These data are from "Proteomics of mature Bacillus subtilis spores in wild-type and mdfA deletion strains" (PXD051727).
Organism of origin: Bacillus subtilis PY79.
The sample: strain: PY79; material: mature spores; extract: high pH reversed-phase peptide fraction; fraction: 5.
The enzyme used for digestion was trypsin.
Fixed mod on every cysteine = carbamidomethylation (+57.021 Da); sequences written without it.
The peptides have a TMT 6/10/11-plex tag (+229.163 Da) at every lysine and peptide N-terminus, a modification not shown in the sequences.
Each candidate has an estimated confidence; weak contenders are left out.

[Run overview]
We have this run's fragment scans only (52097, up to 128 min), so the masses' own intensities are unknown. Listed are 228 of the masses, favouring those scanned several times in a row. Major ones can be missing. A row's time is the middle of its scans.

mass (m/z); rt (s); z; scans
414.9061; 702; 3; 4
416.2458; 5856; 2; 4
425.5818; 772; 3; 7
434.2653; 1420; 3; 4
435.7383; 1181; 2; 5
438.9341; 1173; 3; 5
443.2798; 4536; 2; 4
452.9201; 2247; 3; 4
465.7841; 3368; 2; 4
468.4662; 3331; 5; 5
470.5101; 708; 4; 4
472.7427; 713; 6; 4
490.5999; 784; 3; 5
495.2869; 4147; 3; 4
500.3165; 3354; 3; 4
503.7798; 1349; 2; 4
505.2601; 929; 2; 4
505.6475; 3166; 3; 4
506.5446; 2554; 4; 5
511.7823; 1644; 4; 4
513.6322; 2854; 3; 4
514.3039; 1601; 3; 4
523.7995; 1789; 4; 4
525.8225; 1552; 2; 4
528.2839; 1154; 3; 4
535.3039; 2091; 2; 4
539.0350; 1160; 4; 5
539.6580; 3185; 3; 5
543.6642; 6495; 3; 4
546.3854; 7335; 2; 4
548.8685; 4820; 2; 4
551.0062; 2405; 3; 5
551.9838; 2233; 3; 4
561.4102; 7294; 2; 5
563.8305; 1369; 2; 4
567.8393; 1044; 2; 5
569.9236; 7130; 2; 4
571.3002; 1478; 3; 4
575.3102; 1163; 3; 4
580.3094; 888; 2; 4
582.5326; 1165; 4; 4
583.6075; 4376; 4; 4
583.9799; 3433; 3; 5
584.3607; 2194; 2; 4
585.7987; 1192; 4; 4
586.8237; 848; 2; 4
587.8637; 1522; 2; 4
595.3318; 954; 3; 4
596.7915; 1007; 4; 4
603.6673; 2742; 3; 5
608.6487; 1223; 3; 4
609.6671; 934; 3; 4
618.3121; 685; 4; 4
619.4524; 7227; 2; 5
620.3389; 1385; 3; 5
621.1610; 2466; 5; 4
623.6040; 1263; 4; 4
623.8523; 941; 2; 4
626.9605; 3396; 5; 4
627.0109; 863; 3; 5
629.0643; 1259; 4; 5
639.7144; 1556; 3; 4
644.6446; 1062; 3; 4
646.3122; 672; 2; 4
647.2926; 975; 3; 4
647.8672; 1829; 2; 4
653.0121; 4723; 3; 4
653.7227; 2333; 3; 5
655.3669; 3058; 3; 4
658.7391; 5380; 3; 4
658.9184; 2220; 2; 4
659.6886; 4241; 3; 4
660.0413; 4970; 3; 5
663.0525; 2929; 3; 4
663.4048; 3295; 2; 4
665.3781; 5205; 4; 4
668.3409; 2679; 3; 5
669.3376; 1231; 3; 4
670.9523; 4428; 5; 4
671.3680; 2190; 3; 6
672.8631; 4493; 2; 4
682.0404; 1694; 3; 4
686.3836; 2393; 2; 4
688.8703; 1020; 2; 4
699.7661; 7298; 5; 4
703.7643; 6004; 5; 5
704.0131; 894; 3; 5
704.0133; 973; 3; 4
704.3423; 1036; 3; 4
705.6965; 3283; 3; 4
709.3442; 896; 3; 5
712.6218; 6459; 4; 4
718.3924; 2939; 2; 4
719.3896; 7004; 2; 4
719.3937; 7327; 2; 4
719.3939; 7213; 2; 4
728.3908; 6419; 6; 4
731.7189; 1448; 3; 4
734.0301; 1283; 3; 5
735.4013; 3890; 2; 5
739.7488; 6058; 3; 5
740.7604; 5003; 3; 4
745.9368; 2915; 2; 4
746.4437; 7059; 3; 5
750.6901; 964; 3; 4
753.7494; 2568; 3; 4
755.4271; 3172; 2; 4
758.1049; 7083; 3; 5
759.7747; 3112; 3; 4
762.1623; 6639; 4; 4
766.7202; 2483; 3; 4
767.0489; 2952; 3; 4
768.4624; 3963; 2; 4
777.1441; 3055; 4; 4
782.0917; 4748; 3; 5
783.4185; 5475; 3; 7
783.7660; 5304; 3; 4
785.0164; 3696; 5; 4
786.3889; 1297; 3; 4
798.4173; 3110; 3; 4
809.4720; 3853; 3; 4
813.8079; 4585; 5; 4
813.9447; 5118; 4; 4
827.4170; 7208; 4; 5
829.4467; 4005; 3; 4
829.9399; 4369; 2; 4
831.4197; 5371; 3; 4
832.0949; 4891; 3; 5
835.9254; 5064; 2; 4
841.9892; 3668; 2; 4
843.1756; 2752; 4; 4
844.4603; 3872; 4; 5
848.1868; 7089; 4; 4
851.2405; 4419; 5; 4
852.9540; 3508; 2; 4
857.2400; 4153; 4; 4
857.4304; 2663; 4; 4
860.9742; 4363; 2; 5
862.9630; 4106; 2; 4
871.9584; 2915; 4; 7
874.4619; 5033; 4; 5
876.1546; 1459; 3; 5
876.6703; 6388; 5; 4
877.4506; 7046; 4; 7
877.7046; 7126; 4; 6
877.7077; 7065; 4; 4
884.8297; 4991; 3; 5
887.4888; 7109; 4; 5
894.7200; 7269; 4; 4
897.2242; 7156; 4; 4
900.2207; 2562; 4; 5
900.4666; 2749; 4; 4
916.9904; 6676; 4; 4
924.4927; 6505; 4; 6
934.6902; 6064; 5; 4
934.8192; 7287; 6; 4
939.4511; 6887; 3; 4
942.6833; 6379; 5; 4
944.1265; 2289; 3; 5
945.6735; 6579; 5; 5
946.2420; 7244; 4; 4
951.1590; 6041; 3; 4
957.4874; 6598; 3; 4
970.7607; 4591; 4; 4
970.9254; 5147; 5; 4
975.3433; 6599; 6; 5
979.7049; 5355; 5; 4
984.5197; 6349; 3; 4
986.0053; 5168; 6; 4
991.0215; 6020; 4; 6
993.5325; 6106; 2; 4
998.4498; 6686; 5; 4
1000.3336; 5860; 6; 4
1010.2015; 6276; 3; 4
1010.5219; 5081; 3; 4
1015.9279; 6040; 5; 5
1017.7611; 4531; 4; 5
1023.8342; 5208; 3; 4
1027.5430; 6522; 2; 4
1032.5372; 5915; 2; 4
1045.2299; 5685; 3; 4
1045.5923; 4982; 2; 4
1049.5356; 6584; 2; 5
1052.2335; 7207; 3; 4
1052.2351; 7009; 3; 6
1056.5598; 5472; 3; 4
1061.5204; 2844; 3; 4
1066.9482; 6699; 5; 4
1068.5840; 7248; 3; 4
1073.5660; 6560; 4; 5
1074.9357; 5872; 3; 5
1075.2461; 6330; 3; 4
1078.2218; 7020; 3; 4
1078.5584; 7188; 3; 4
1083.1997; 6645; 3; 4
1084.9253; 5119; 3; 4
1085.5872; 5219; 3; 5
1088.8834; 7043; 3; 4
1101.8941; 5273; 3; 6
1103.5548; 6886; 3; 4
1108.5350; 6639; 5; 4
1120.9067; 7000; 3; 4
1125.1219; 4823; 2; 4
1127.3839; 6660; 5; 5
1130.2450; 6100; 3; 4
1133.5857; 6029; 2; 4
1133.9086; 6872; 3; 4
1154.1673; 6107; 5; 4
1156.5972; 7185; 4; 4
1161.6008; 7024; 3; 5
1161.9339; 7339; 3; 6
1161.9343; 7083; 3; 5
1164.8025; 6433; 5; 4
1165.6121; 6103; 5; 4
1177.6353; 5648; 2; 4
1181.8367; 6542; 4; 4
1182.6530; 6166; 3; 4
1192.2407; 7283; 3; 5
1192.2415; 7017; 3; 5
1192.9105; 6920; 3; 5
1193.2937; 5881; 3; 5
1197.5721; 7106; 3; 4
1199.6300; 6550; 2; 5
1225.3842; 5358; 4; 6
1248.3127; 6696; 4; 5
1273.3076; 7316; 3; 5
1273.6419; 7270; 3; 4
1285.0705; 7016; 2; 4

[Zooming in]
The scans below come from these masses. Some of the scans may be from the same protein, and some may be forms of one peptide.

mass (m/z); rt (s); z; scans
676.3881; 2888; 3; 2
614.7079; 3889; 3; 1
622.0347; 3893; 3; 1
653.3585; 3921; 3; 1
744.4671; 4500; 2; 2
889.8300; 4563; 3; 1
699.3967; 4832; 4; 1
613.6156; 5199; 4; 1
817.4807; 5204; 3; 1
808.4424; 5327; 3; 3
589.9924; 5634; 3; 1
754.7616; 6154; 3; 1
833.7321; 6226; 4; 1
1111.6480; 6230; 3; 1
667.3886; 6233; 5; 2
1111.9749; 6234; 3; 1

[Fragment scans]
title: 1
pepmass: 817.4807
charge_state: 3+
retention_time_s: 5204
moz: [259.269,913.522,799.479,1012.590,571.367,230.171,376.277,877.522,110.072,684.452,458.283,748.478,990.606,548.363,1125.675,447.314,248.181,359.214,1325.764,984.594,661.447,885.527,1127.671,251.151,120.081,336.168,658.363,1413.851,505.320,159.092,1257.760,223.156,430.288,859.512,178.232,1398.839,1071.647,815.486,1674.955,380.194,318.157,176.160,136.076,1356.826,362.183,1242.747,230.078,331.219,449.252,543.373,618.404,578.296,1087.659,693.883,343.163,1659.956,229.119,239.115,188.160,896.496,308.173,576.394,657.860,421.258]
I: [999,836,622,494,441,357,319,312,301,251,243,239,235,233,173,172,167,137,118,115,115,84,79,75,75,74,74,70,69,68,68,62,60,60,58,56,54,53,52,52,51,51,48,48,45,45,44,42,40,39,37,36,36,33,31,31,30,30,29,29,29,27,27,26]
Ranked matches:
- EVIIDNVIPTHLESLTAK (confidence 99%)
Explained peaks: 110.072 [Imm-H], 223.156 [internal HL-CO], 229.119 [internal ID], 230.078 [internal DN], 230.171 [cleaved tag], 239.115 [internal TH], 251.151 [internal HL], 318.157 [internal PTH-H2O], 331.219 [a1], 336.168 [internal PTH], 343.163 [internal IDN], 359.214 [b1], 362.183 [internal HLE-H2O], 376.277 [y1], 380.194 [internal HLE], 430.288 [a2], 447.314 [y2], 449.252 [internal IPTH], 458.283 [b2], 543.373 [a3], 548.363 [y3], 571.367 [b3], 578.296 [internal PTHLE], 661.447 [y4], 684.452 [b4], 748.478 [y5], 799.479 [b5], 859.512 [y6-H2O], 877.522 [y6], 885.527 [a6], 896.496 [b6-NH3], 913.522 [b6], 984.594 [a7], 990.606 [y7], 1012.590 [b7], 1125.675 [b8], 1127.671 [y8], 1325.764 [y10]

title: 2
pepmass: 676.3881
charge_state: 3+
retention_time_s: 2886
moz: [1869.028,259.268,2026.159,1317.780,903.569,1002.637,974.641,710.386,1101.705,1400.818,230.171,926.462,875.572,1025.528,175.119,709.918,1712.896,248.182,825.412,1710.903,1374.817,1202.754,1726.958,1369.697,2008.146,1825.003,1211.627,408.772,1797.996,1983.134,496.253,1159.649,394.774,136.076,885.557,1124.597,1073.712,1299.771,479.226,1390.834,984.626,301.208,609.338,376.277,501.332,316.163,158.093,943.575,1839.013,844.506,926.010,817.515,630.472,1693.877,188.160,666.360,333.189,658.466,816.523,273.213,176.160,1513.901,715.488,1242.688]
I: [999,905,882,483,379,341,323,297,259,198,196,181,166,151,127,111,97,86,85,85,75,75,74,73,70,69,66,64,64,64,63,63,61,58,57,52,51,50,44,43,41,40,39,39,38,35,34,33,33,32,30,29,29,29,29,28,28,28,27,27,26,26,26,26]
Ranked matches:
- AKGTSVVTDTIYSAR (confidence 99%)
Explained peaks: 136.076 [Imm-Y], 158.093 [y1-NH3], 175.119 [y1], 230.171 [cleaved tag], 273.213 [a1], 301.208 [b1], 316.163 [y3-NH3], 333.189 [y3], 408.772 [b4^2+], 479.226 [y4-NH3], 496.253 [y4], 609.338 [y5], 630.472 [a2], 658.466 [b2], 709.918 [b10^2+], 710.386 [y6], 715.488 [b3], 825.412 [y7], 875.572 [a5], 885.557 [b5-H2O], 903.569 [b5], 926.462 [y8], 974.641 [a6], 984.626 [b6-H2O], 1002.637 [b6], 1025.528 [y9], 1073.712 [a7], 1101.705 [b7], 1124.597 [y10], 1202.754 [b8], 1211.627 [y11], 1299.771 [b9-H2O], 1317.780 [b9], 1369.697 [y13], 1400.818 [b10-H2O], 1513.901 [b11-H2O], 1726.958 [y14]

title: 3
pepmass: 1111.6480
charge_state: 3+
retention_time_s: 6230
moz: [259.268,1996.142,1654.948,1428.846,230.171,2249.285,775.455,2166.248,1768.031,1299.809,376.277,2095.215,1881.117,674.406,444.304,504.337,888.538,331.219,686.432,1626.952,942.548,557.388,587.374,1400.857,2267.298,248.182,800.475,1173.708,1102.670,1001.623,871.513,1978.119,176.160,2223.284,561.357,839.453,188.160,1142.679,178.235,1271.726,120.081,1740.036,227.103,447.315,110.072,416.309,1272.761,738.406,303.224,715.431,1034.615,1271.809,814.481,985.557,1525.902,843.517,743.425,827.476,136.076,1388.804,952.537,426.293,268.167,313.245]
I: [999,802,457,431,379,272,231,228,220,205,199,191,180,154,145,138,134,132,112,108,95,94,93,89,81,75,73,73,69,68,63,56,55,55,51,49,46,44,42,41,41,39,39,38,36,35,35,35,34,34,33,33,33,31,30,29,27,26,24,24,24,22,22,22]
Ranked matches:
- TIIENAAKEPEIIDVATLLTSM(ox)GAK isolated at M+1 (confidence 90%)
Explained peaks: 227.103 [internal EP], 230.171 [cleaved tag], 303.224 [a1], 331.219 [b1], 376.277 [y1], 416.309 [a2], 426.293 [b2-H2O], 444.304 [b2], 447.315 [y2], 504.337 [y3], 557.388 [b3], 587.374 [y4-CH4SO], 674.406 [y5-CH4SO], 686.432 [b4], 738.406 [y5], 775.455 [y6-CH4SO], 800.475 [b5], 839.453 [y6], 843.517 [a6], 871.513 [b6], 888.538 [y7-CH4SO], 942.548 [b7], 952.537 [y7], 1001.623 [y8-CH4SO], 1102.670 [y9-CH4SO], 1173.708 [y10-CH4SO], 1271.809 [a8], 1299.809 [b8], 1400.857 [a9], 1428.846 [b9], 1525.902 [b10], 1626.952 [a11], 1654.948 [b11], 1740.036 [a12], 1768.031 [b12], 1881.117 [b13], 1978.119 [b14-H2O], 1996.142 [b14], 2095.215 [b15], 2166.248 [b16], 2249.285 [b17-H2O], 2267.298 [b17]

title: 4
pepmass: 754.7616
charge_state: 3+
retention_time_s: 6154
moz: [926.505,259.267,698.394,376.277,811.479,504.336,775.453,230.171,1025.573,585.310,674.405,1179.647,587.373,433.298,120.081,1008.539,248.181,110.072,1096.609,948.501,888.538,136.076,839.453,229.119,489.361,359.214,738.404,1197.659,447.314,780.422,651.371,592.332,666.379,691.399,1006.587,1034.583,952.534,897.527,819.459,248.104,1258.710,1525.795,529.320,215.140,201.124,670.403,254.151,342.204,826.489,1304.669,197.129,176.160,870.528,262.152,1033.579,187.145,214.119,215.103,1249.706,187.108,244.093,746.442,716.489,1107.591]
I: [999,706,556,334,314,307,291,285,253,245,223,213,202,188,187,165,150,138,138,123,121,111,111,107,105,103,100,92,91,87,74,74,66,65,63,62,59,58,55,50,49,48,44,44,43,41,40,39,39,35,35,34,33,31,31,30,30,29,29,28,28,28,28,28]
Ranked matches:
- EPEIIDVATLLTSM(ox)GAK (confidence 99%)
Explained peaks: 187.108 [internal DV-CO], 187.145 [internal TL-CO], 197.129 [internal TL-H2O], 201.124 [internal ID-CO], 215.103 [internal DV], 215.140 [internal TL], 229.119 [internal ID], 230.171 [cleaved tag], 342.204 [internal IID], 359.214 [b1], 376.277 [y1], 447.314 [y2], 504.336 [y3], 585.310 [b3], 587.373 [y4-CH4SO], 651.371 [y4], 670.403 [a4], 674.405 [y5-CH4SO], 698.394 [b4], 738.404 [y5], 775.453 [y6-CH4SO], 811.479 [b5], 839.453 [y6], 888.538 [y7-CH4SO], 926.505 [b6], 952.534 [y7], 1025.573 [b7], 1096.609 [b8], 1179.647 [b9-H2O], 1197.659 [b9]

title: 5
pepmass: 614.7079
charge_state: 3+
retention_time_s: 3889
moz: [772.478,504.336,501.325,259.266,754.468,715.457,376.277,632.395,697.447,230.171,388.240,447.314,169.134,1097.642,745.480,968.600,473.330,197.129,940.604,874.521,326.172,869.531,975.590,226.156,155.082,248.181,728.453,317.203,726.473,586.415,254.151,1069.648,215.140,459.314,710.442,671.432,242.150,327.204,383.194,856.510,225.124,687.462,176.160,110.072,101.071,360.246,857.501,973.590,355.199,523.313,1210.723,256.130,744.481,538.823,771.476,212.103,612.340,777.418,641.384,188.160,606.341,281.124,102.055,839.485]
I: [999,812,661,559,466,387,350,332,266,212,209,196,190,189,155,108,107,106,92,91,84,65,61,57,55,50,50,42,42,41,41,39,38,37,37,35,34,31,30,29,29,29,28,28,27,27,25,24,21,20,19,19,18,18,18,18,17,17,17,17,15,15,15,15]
Ranked matches:
- SAIITGPVELQGAK (confidence 99%)
Explained peaks: 101.071 [Imm-Q], 102.055 [Imm-E], 155.082 [internal GP], 169.134 [internal PV-CO], 197.129 [internal PV], 215.140 [internal IT], 230.171 [cleaved tag], 242.150 [internal LQ], 254.151 [internal GPV], 256.130 [internal TGP], 317.203 [b1], 326.172 [internal PVE], 355.199 [internal TGPV], 360.246 [a2], 376.277 [y1], 383.194 [internal GPVE], 388.240 [b2], 447.314 [y2], 473.330 [a3], 501.325 [b3], 504.336 [y3], 606.341 [y10-NH3^2+], 632.395 [y4], 687.462 [a5], 697.447 [b5-H2O], 715.457 [b5], 728.453 [y5-NH3], 744.481 [a6], 745.480 [y5], 754.468 [b6-H2O], 772.478 [b6], 856.510 [y6-H2O], 857.501 [y6-NH3], 869.531 [b7], 874.521 [y6], 940.604 [a8], 968.600 [b8], 973.590 [y7], 1069.648 [a9], 1097.642 [b9], 1210.723 [b10]

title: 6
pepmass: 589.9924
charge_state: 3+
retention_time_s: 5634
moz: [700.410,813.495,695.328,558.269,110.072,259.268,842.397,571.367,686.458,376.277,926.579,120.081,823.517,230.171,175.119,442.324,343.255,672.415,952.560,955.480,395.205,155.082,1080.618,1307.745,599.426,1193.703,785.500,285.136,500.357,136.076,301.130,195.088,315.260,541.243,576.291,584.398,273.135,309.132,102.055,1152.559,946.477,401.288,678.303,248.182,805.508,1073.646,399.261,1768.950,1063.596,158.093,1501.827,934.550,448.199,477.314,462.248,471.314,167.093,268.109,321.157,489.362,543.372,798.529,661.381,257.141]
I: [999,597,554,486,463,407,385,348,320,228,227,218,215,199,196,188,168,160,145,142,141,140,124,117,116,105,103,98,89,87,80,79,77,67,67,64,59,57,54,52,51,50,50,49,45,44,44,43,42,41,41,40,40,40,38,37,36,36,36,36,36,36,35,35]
Ranked matches:
- IVEELLFHYGYR (confidence 99%)
Explained peaks: 102.055 [Imm-E], 110.072 [Imm-H], 120.081 [Imm-F], 136.076 [Imm-Y], 158.093 [y1-NH3], 175.119 [y1], 230.171 [cleaved tag], 257.141 [internal FH-CO], 273.135 [internal HY-CO], 285.136 [internal FH], 301.130 [internal HY], 315.260 [a1], 321.157 [y2-NH3], 343.255 [b1], 395.205 [y3], 442.324 [b2], 448.199 [internal FHY], 541.243 [y4-NH3], 543.372 [a3], 558.269 [y4], 571.367 [b3], 672.415 [a4], 678.303 [y5-NH3], 695.328 [y5], 700.410 [b4], 785.500 [a5], 813.495 [b5], 842.397 [y6], 926.579 [b6], 955.480 [y7], 1073.646 [b7]

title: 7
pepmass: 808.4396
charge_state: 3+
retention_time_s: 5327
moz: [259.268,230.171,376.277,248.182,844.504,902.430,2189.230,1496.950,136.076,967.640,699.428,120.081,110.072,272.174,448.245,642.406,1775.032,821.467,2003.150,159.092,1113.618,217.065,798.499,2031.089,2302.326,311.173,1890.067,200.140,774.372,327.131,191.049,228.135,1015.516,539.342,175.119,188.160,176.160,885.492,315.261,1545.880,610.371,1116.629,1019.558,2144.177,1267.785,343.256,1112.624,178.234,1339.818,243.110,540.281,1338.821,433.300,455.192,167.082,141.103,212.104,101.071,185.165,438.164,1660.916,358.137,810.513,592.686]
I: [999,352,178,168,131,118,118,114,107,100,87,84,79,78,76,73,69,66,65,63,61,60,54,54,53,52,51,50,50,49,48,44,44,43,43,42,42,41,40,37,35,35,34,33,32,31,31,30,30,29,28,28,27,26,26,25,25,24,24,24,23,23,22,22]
Ranked matches:
- LLADGVQADILN(deam)M(ox)PNPLQPR isolated at M+2 (confidence 55%)
- LLADGVQ(deam)ADILNM(ox)PNPLQPR isolated at M+2 (confidence 15%)
- LLADGVQADILNM(ox)PNPLQPR isolated at M+3 (confidence 5%)
Either deamidation, or the instrument picked a heavier isotope.
Explained peaks (top candidate): 101.071 [Imm-Q], 175.119 [y1], 230.171 [cleaved tag], 272.174 [y2], 315.261 [a1], 343.256 [b1], 610.371 [y5], 642.406 [b4], 699.428 [b5], 798.499 [b6], 821.467 [y7], 1112.624 [b9], 1113.618 [b9 M+1]

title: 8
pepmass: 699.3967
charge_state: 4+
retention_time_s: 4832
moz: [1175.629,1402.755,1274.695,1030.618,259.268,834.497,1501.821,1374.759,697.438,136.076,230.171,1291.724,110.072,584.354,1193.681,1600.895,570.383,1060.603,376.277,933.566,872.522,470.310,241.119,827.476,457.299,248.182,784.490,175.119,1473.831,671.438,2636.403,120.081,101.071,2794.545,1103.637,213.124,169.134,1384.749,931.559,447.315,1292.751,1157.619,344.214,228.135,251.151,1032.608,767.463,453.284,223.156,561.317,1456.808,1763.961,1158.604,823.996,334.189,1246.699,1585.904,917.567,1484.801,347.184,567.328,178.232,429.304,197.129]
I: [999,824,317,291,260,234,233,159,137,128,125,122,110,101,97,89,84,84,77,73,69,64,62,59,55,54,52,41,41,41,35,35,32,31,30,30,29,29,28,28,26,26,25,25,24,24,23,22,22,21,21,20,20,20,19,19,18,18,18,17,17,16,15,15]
Ranked matches:
- RIVGEFEDVQVVYPVHLNPVVR isolated at M+1 (confidence 99%)
Explained peaks: 101.071 [Imm-Q], 110.072 [Imm-H], 120.081 [Imm-F], 136.076 [Imm-Y], 169.134 [internal PV-CO], 175.119 [y1], 197.129 [internal PV], 223.156 [internal HL-CO], 228.135 [internal VQ], 230.171 [cleaved tag], 251.151 [internal HL], 334.189 [internal PVH], 344.214 [y9^3+], 453.284 [y4-NH3], 470.310 [y4], 561.317 [internal PVHLN], 567.328 [y5-NH3], 584.354 [y5], 697.438 [y6], 767.463 [b5-NH3], 784.490 [b5], 834.497 [y7], 931.559 [b6], 933.566 [y8], 1030.618 [y9], 1032.608 [a7], 1060.603 [b7], 1157.619 [b8-H2O], 1158.604 [b8-NH3], 1175.629 [b8], 1193.681 [y10], 1246.699 [a9], 1274.695 [b9], 1292.751 [y11], 1374.759 [a10], 1384.749 [b10-H2O], 1402.755 [b10], 1473.831 [a11], 1484.801 [b11-NH3], 1501.821 [b11], 1600.895 [b12], 1763.961 [b13]

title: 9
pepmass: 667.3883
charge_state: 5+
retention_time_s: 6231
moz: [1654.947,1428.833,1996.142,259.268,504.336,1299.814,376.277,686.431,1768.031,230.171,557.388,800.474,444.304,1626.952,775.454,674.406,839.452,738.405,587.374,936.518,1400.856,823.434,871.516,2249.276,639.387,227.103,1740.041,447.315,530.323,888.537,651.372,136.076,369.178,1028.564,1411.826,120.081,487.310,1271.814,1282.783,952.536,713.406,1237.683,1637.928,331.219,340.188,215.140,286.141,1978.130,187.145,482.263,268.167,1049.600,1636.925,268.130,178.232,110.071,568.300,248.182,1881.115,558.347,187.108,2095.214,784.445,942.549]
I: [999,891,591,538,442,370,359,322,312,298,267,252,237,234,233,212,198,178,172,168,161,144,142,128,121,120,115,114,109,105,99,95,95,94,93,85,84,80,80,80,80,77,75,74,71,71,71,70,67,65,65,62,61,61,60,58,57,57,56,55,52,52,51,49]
Ranked matches:
- TIIENAAKEPEIIDVATLLTSM(ox)GAK isolated at M+1 (confidence 99%)
Explained peaks: 187.145 [internal TL-CO], 215.140 [internal TL], 227.103 [internal EP], 230.171 [cleaved tag], 286.141 [internal DVA], 331.219 [b1], 340.188 [internal PEI], 376.277 [y1], 444.304 [b2], 447.315 [y2], 487.310 [y3-NH3], 504.336 [y3], 557.388 [b3], 558.347 [internal AKE], 568.300 [internal PEIID], 587.374 [y4-CH4SO], 651.372 [y4], 674.406 [y5-CH4SO], 686.431 [b4], 713.406 [internal KEPE], 738.405 [y5], 775.454 [y6-CH4SO], 800.474 [b5], 839.452 [y6], 871.516 [b6], 888.537 [y7-CH4SO], 942.549 [b7], 952.536 [y7], 1271.814 [a8], 1282.783 [b8-NH3], 1299.814 [b8], 1411.826 [b9-NH3], 1626.952 [a11], 1636.925 [b11-H2O], 1637.928 [b11-NH3], 1654.947 [b11], 1740.041 [a12], 1768.031 [b12], 1881.115 [b13], 1978.130 [b14-H2O], 1996.142 [b14], 2095.214 [b15], 2249.276 [b17-H2O]

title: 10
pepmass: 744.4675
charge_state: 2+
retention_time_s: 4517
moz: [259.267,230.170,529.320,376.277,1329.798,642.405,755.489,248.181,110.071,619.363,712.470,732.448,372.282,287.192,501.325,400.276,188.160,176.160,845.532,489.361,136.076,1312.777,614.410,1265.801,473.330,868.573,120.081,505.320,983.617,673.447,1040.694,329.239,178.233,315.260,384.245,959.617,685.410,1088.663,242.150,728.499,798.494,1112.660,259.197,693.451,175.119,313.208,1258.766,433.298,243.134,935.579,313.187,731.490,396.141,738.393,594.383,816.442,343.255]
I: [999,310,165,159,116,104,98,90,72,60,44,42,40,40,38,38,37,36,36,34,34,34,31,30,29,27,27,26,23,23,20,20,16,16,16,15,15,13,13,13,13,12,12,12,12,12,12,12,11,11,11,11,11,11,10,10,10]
Ranked matches:
- GLEILINEK isolated at M+1 (confidence 90%)
Explained peaks: 230.170 [cleaved tag], 259.197 [a1], 287.192 [b1], 372.282 [a2], 376.277 [y1], 400.276 [b2], 501.325 [a3], 505.320 [y2], 529.320 [b3], 614.410 [a4], 619.363 [y3], 642.405 [b4], 732.448 [y4], 755.489 [b5], 845.532 [y5], 868.573 [b6]

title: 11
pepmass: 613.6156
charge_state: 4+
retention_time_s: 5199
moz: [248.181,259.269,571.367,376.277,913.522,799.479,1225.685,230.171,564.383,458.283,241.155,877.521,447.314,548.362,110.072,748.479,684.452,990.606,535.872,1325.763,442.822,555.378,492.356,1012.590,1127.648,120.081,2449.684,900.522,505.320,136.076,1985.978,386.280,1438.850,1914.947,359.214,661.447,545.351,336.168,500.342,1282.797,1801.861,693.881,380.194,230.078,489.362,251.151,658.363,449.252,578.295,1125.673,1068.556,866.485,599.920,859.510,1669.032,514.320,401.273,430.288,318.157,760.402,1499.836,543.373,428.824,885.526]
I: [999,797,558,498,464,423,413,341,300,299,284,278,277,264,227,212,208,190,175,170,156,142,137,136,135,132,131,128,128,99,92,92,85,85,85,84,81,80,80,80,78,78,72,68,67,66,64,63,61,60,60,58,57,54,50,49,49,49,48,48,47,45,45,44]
Ranked matches:
- EVIIDNVIPTHLESLTAK isolated at M+1 (confidence 99%)
Explained peaks: 110.072 [Imm-H], 230.078 [internal DN], 230.171 [cleaved tag], 251.151 [internal HL], 318.157 [internal PTH-H2O], 336.168 [internal PTH], 359.214 [b1], 376.277 [y1], 380.194 [internal HLE], 430.288 [a2], 447.314 [y2], 449.252 [internal IPTH], 458.283 [b2], 543.373 [a3], 548.362 [y3], 571.367 [b3], 578.295 [internal PTHLE], 661.447 [y4], 684.452 [b4], 748.479 [y5], 799.479 [b5], 859.510 [y6-H2O], 877.521 [y6], 885.526 [a6], 913.522 [b6], 990.606 [y7], 1012.590 [b7], 1125.673 [b8], 1325.763 [y10], 1438.850 [y11]

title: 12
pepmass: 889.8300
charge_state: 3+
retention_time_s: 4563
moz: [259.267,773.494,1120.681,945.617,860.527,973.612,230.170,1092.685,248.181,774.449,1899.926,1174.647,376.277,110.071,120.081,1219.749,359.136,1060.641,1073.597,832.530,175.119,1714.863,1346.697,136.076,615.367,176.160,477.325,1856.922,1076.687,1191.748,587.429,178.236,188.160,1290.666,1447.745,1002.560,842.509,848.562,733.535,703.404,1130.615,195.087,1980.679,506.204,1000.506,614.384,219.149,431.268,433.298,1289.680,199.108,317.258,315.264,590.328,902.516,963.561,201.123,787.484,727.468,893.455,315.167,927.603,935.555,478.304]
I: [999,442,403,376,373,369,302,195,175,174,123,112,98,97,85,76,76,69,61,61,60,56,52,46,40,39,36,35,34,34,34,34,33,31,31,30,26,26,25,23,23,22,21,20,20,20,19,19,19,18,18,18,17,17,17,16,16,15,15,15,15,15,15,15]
Ranked matches:
- KADSIFVTGN(deam)TAIDALNTTVR isolated at M+1 (confidence 90%)
Explained peaks: 120.081 [Imm-F], 175.119 [y1], 201.123 [internal SI], 230.170 [cleaved tag], 478.304 [b5-H2O^2+], 587.429 [b1], 590.328 [y5], 773.494 [b3], 774.449 [y7], 832.530 [a4], 842.509 [b4-H2O], 860.527 [b4], 945.617 [a5], 973.612 [b5], 1002.560 [y9], 1073.597 [y10], 1092.685 [a6], 1120.681 [b6], 1174.647 [y11], 1191.748 [a7], 1219.749 [b7], 1289.680 [y12], 1346.697 [y13], 1447.745 [y14]

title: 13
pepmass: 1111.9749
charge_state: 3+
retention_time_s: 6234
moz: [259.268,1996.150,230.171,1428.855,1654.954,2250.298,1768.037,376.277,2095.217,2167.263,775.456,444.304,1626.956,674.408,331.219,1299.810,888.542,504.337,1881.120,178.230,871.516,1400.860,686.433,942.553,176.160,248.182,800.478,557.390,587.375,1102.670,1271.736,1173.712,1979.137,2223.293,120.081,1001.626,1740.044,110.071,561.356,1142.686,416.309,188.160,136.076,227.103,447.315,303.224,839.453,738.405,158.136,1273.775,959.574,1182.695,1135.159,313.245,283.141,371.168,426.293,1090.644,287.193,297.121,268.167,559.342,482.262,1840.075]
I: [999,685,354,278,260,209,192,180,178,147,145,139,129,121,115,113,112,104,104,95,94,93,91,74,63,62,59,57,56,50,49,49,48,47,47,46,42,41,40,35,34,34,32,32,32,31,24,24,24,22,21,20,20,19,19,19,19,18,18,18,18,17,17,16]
Ranked matches:
- TIIENAAKEPEIIDVATLLTSM(ox)GAK isolated at M+2 (confidence 99%)
Explained peaks: 227.103 [internal EP], 230.171 [cleaved tag], 303.224 [a1], 331.219 [b1], 376.277 [y1], 416.309 [a2], 426.293 [b2-H2O], 444.304 [b2], 447.315 [y2], 504.337 [y3], 557.390 [b3], 587.375 [y4-CH4SO], 674.408 [y5-CH4SO], 686.433 [b4], 738.405 [y5], 775.456 [y6-CH4SO], 800.478 [b5], 839.453 [y6], 871.516 [b6], 888.542 [y7-CH4SO], 942.553 [b7], 1001.626 [y8-CH4SO], 1102.670 [y9-CH4SO], 1173.712 [y10-CH4SO], 1299.810 [b8], 1400.860 [a9], 1428.855 [b9], 1626.956 [a11], 1654.954 [b11], 1740.044 [a12], 1768.037 [b12], 1840.075 [y16-CH4SO], 1881.120 [b13], 1979.137 [b14-NH3], 1996.150 [b14], 2095.217 [b15]

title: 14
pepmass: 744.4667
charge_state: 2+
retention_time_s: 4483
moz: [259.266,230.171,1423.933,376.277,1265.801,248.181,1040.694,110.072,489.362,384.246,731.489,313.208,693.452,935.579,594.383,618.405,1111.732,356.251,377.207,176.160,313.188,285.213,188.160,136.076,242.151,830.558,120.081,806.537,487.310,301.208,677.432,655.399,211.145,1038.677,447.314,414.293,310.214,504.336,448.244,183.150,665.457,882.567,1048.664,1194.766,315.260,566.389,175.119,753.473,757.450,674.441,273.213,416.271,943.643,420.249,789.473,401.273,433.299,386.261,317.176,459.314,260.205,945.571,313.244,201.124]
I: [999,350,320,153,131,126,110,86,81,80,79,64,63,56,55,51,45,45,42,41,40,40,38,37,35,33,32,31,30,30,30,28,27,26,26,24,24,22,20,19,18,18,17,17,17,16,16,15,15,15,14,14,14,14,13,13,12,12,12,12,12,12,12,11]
Ranked matches:
- M(ox)APLVLELK (confidence 99%)
Explained peaks: 230.171 [cleaved tag], 376.277 [y1], 377.207 [b1], 384.246 [b2-CH4SO], 420.249 [a2], 448.244 [b2], 489.362 [y2], 594.383 [b4-CH4SO], 618.405 [y3], 693.452 [b5-CH4SO], 731.489 [y4], 757.450 [b5], 806.537 [b6-CH4SO], 830.558 [y5], 935.579 [b7-CH4SO], 943.643 [y6], 1040.694 [y7], 1048.664 [b8-CH4SO], 1111.732 [y8]

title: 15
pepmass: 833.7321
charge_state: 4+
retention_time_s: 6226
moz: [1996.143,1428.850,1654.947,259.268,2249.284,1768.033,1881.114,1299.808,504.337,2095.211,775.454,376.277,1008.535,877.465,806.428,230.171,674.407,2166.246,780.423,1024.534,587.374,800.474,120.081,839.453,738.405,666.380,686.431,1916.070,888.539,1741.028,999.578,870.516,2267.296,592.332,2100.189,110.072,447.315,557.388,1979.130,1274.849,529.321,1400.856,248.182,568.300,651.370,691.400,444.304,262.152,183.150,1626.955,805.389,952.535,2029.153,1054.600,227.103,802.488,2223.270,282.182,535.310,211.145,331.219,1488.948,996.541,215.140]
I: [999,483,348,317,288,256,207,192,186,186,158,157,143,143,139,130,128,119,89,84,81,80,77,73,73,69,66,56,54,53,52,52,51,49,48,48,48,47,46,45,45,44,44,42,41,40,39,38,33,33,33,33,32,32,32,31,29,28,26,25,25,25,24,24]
Compared with scan 4, this peptide measures about 1069.64 Da heavier. The peaks in common include scan 4's y1, y2, y3, y4, y5, y6 and y7. Shifted by that mass: scan 4's b1 to 1428.850 (b9 here), b3 to 1654.947 (b11 here), b4 to 1768.033 (b12 here), b5 to 1881.114 (b13 here), b6 to 1996.143 (b14 here).
Ranked matches:
- TIIENAAKEPEIIDVATLLTSM(ox)GAK (confidence 99%)
Explained peaks: 215.140 [internal TL], 227.103 [internal EP], 230.171 [cleaved tag], 331.219 [b1], 376.277 [y1], 444.304 [b2], 447.315 [y2], 504.337 [y3], 557.388 [b3], 568.300 [internal PEIID], 587.374 [y4-CH4SO], 651.370 [y4], 674.407 [y5-CH4SO], 686.431 [b4], 738.405 [y5], 775.454 [y6-CH4SO], 800.474 [b5], 839.453 [y6], 888.539 [y7-CH4SO], 952.535 [y7], 1299.808 [b8], 1400.856 [a9], 1428.850 [b9], 1626.955 [a11], 1654.947 [b11], 1768.033 [b12], 1881.114 [b13], 1979.130 [b14-NH3], 1996.143 [b14], 2095.211 [b15], 2166.246 [b16], 2249.284 [b17-H2O], 2267.296 [b17]

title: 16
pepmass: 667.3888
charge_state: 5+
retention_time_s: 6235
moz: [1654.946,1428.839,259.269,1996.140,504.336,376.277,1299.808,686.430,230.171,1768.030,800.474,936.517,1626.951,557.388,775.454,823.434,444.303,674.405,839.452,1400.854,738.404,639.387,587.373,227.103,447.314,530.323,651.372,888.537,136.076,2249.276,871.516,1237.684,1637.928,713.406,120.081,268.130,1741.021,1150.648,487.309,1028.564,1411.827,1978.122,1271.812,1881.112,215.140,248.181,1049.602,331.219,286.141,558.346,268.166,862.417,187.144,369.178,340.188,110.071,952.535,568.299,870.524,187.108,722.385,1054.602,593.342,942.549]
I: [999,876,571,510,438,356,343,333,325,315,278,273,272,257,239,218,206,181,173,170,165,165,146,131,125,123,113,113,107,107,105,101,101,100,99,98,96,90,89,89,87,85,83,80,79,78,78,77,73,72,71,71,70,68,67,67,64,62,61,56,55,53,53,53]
Ranked matches:
- TIIENAAKEPEIIDVATLLTSM(ox)GAK isolated at M+1 (confidence 99%)
Explained peaks: 187.144 [internal TL-CO], 215.140 [internal TL], 227.103 [internal EP], 230.171 [cleaved tag], 286.141 [internal DVA], 331.219 [b1], 340.188 [internal PEI], 376.277 [y1], 444.303 [b2], 447.314 [y2], 487.309 [y3-NH3], 504.336 [y3], 557.388 [b3], 558.346 [internal AKE], 568.299 [internal PEIID], 587.373 [y4-CH4SO], 651.372 [y4], 674.405 [y5-CH4SO], 686.430 [b4], 713.406 [internal KEPE], 738.404 [y5], 775.454 [y6-CH4SO], 800.474 [b5], 839.452 [y6], 871.516 [b6], 888.537 [y7-CH4SO], 942.549 [b7], 952.535 [y7], 1271.812 [a8], 1299.808 [b8], 1400.854 [a9], 1411.827 [b9-NH3], 1428.839 [b9], 1626.951 [a11], 1637.928 [b11-NH3], 1654.946 [b11], 1768.030 [b12], 1881.112 [b13], 1978.122 [b14-H2O], 1996.140 [b14], 2249.276 [b17-H2O]

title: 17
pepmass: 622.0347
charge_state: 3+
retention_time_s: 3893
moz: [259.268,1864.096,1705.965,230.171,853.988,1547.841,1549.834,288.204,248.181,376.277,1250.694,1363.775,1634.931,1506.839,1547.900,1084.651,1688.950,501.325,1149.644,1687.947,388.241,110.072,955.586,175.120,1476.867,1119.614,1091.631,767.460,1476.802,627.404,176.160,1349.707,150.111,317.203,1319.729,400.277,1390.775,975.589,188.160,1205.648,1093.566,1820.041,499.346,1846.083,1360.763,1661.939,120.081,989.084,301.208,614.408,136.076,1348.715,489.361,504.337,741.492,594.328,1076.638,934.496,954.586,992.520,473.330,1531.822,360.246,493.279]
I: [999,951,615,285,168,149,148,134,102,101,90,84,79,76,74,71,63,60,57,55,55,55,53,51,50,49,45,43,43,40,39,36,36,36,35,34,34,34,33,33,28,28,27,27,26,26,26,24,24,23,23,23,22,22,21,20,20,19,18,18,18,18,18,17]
Ranked matches:
- SAIITGPVELQGAK with a sodium ion in place of a proton (+21.982 Da) (unlocalised) (confidence 40%)
Explained peaks: 230.171 [cleaved tag], 317.203 [b1], 360.246 [a2], 376.277 [y1], 388.241 [b2], 473.330 [a3], 501.325 [b3], 504.337 [y3], 614.408 [b4], 1091.631 [a9], 1119.614 [b9], 1149.644 [y9], 1250.694 [y10], 1360.763 [b11], 1363.775 [y11], 1476.867 [y12], 1547.900 [y13], 1864.096 [prec]

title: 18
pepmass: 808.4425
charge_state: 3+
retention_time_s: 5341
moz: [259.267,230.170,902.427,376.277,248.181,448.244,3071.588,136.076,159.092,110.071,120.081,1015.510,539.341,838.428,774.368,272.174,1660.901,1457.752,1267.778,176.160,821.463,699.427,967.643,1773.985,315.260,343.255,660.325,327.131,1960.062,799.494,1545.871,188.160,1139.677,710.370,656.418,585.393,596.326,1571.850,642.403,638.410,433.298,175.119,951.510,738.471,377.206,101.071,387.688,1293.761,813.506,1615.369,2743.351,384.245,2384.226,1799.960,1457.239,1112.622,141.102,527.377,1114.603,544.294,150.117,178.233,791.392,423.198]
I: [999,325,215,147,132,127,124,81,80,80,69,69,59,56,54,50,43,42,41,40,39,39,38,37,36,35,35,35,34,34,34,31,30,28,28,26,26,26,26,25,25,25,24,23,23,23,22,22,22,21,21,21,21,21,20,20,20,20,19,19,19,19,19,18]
Ranked matches:
- LLADGVQADILN(deam)M(ox)PNPLQPR isolated at M+2 (confidence 45%)
- LLADGVQADILNM(ox)PNPLQPR isolated at M+3 (confidence 30%)
Either deamidation, or the instrument picked a heavier isotope.
Explained peaks (top candidate): 101.071 [Imm-Q], 175.119 [y1], 230.170 [cleaved tag], 272.174 [y2], 315.260 [a1], 343.255 [b1], 527.377 [b3], 642.403 [b4], 699.427 [b5], 821.463 [y7], 1112.622 [b9]

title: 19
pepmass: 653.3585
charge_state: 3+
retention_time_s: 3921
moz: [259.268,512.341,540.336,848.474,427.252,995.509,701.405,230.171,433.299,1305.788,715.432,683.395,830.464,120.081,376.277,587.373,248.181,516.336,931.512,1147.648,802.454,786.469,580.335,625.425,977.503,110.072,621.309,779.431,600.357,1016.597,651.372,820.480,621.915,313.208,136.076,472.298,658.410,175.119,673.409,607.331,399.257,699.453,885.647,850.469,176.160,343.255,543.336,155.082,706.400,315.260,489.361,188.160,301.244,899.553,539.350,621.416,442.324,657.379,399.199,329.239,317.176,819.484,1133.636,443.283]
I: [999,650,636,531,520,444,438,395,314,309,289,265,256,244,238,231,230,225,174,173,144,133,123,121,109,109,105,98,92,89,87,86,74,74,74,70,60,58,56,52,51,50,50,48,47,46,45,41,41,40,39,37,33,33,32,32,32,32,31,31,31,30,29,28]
Ranked matches:
- IEAGTFM(ox)IAGAAM(ox)GK (confidence 90%)
Explained peaks: 120.081 [Imm-F], 230.171 [cleaved tag], 315.260 [a1], 343.255 [b1], 376.277 [y1], 433.299 [y2], 472.298 [b2], 516.336 [y3-CH4SO], 543.336 [b3], 580.335 [y3], 587.373 [y4-CH4SO], 600.357 [b4], 651.372 [y4], 658.410 [y5-CH4SO], 673.409 [a5], 683.395 [b5-H2O], 701.405 [b5], 715.432 [y6-CH4SO], 779.431 [y6], 786.469 [y7-CH4SO], 820.480 [a6], 830.464 [b6-H2O], 848.474 [b6], 850.469 [y7], 899.553 [y8-CH4SO], 931.512 [b7-CH4SO], 977.503 [b7-H2O], 995.509 [b7]

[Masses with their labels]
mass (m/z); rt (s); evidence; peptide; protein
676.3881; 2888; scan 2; AKGTSVVTDTIYSAR; murAB
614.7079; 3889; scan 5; SAIITGPVELQGAK; murAB
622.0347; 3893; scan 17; SAIITGPVELQGAK with a sodium ion in place of a proton (+21.982 Da); the site is not settled (only a guess); murAB, if the peptide is right
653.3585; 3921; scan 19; IEAGTFM(ox)IAGAAM(ox)GK; murAB
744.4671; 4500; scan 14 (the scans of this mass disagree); M(ox)APLVLELK; mnaA
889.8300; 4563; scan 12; KADSIFVTGN(deam)TAIDALNTTVR isolated at M+1; mnaA
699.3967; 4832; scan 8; RIVGEFEDVQVVYPVHLNPVVR isolated at M+1; mnaA
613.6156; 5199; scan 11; EVIIDNVIPTHLESLTAK isolated at M+1; murAB
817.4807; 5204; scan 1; EVIIDNVIPTHLESLTAK; murAB
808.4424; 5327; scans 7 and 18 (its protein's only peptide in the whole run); LLADGVQADILN(deam)M(ox)PNPLQPR isolated at M+2 (uncertain); ydeN, if the peptide is right (rests on one peptide)
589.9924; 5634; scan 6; IVEELLFHYGYR; mnaA
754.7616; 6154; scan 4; EPEIIDVATLLTSM(ox)GAK; murAB
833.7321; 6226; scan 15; TIIENAAKEPEIIDVATLLTSM(ox)GAK; murAB
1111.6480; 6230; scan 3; TIIENAAKEPEIIDVATLLTSM(ox)GAK isolated at M+1; murAB
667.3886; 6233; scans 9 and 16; TIIENAAKEPEIIDVATLLTSM(ox)GAK isolated at M+1; murAB
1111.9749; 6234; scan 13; TIIENAAKEPEIIDVATLLTSM(ox)GAK isolated at M+2; murAB

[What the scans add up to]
- Scans 1, 2, 3, 4, 5, 9, 11, 13, 15, 16 and 19: 6 peptides of UDP-N-acetylglucosamine 1-carboxyvinyltransferase 2 (murAB, P19670). These scans cover residues 180-204, 233-265, 317-331 and 351-364 of its 429 residues. Scan 17 may belong here too.
- Scans 6, 8, 12 and 14: 4 peptides of UDP-N-acetylglucosamine 2-epimerase (mnaA, P39131). These scans cover residues 19-27, 165-185, 225-246 and 359-370 of its 380 residues.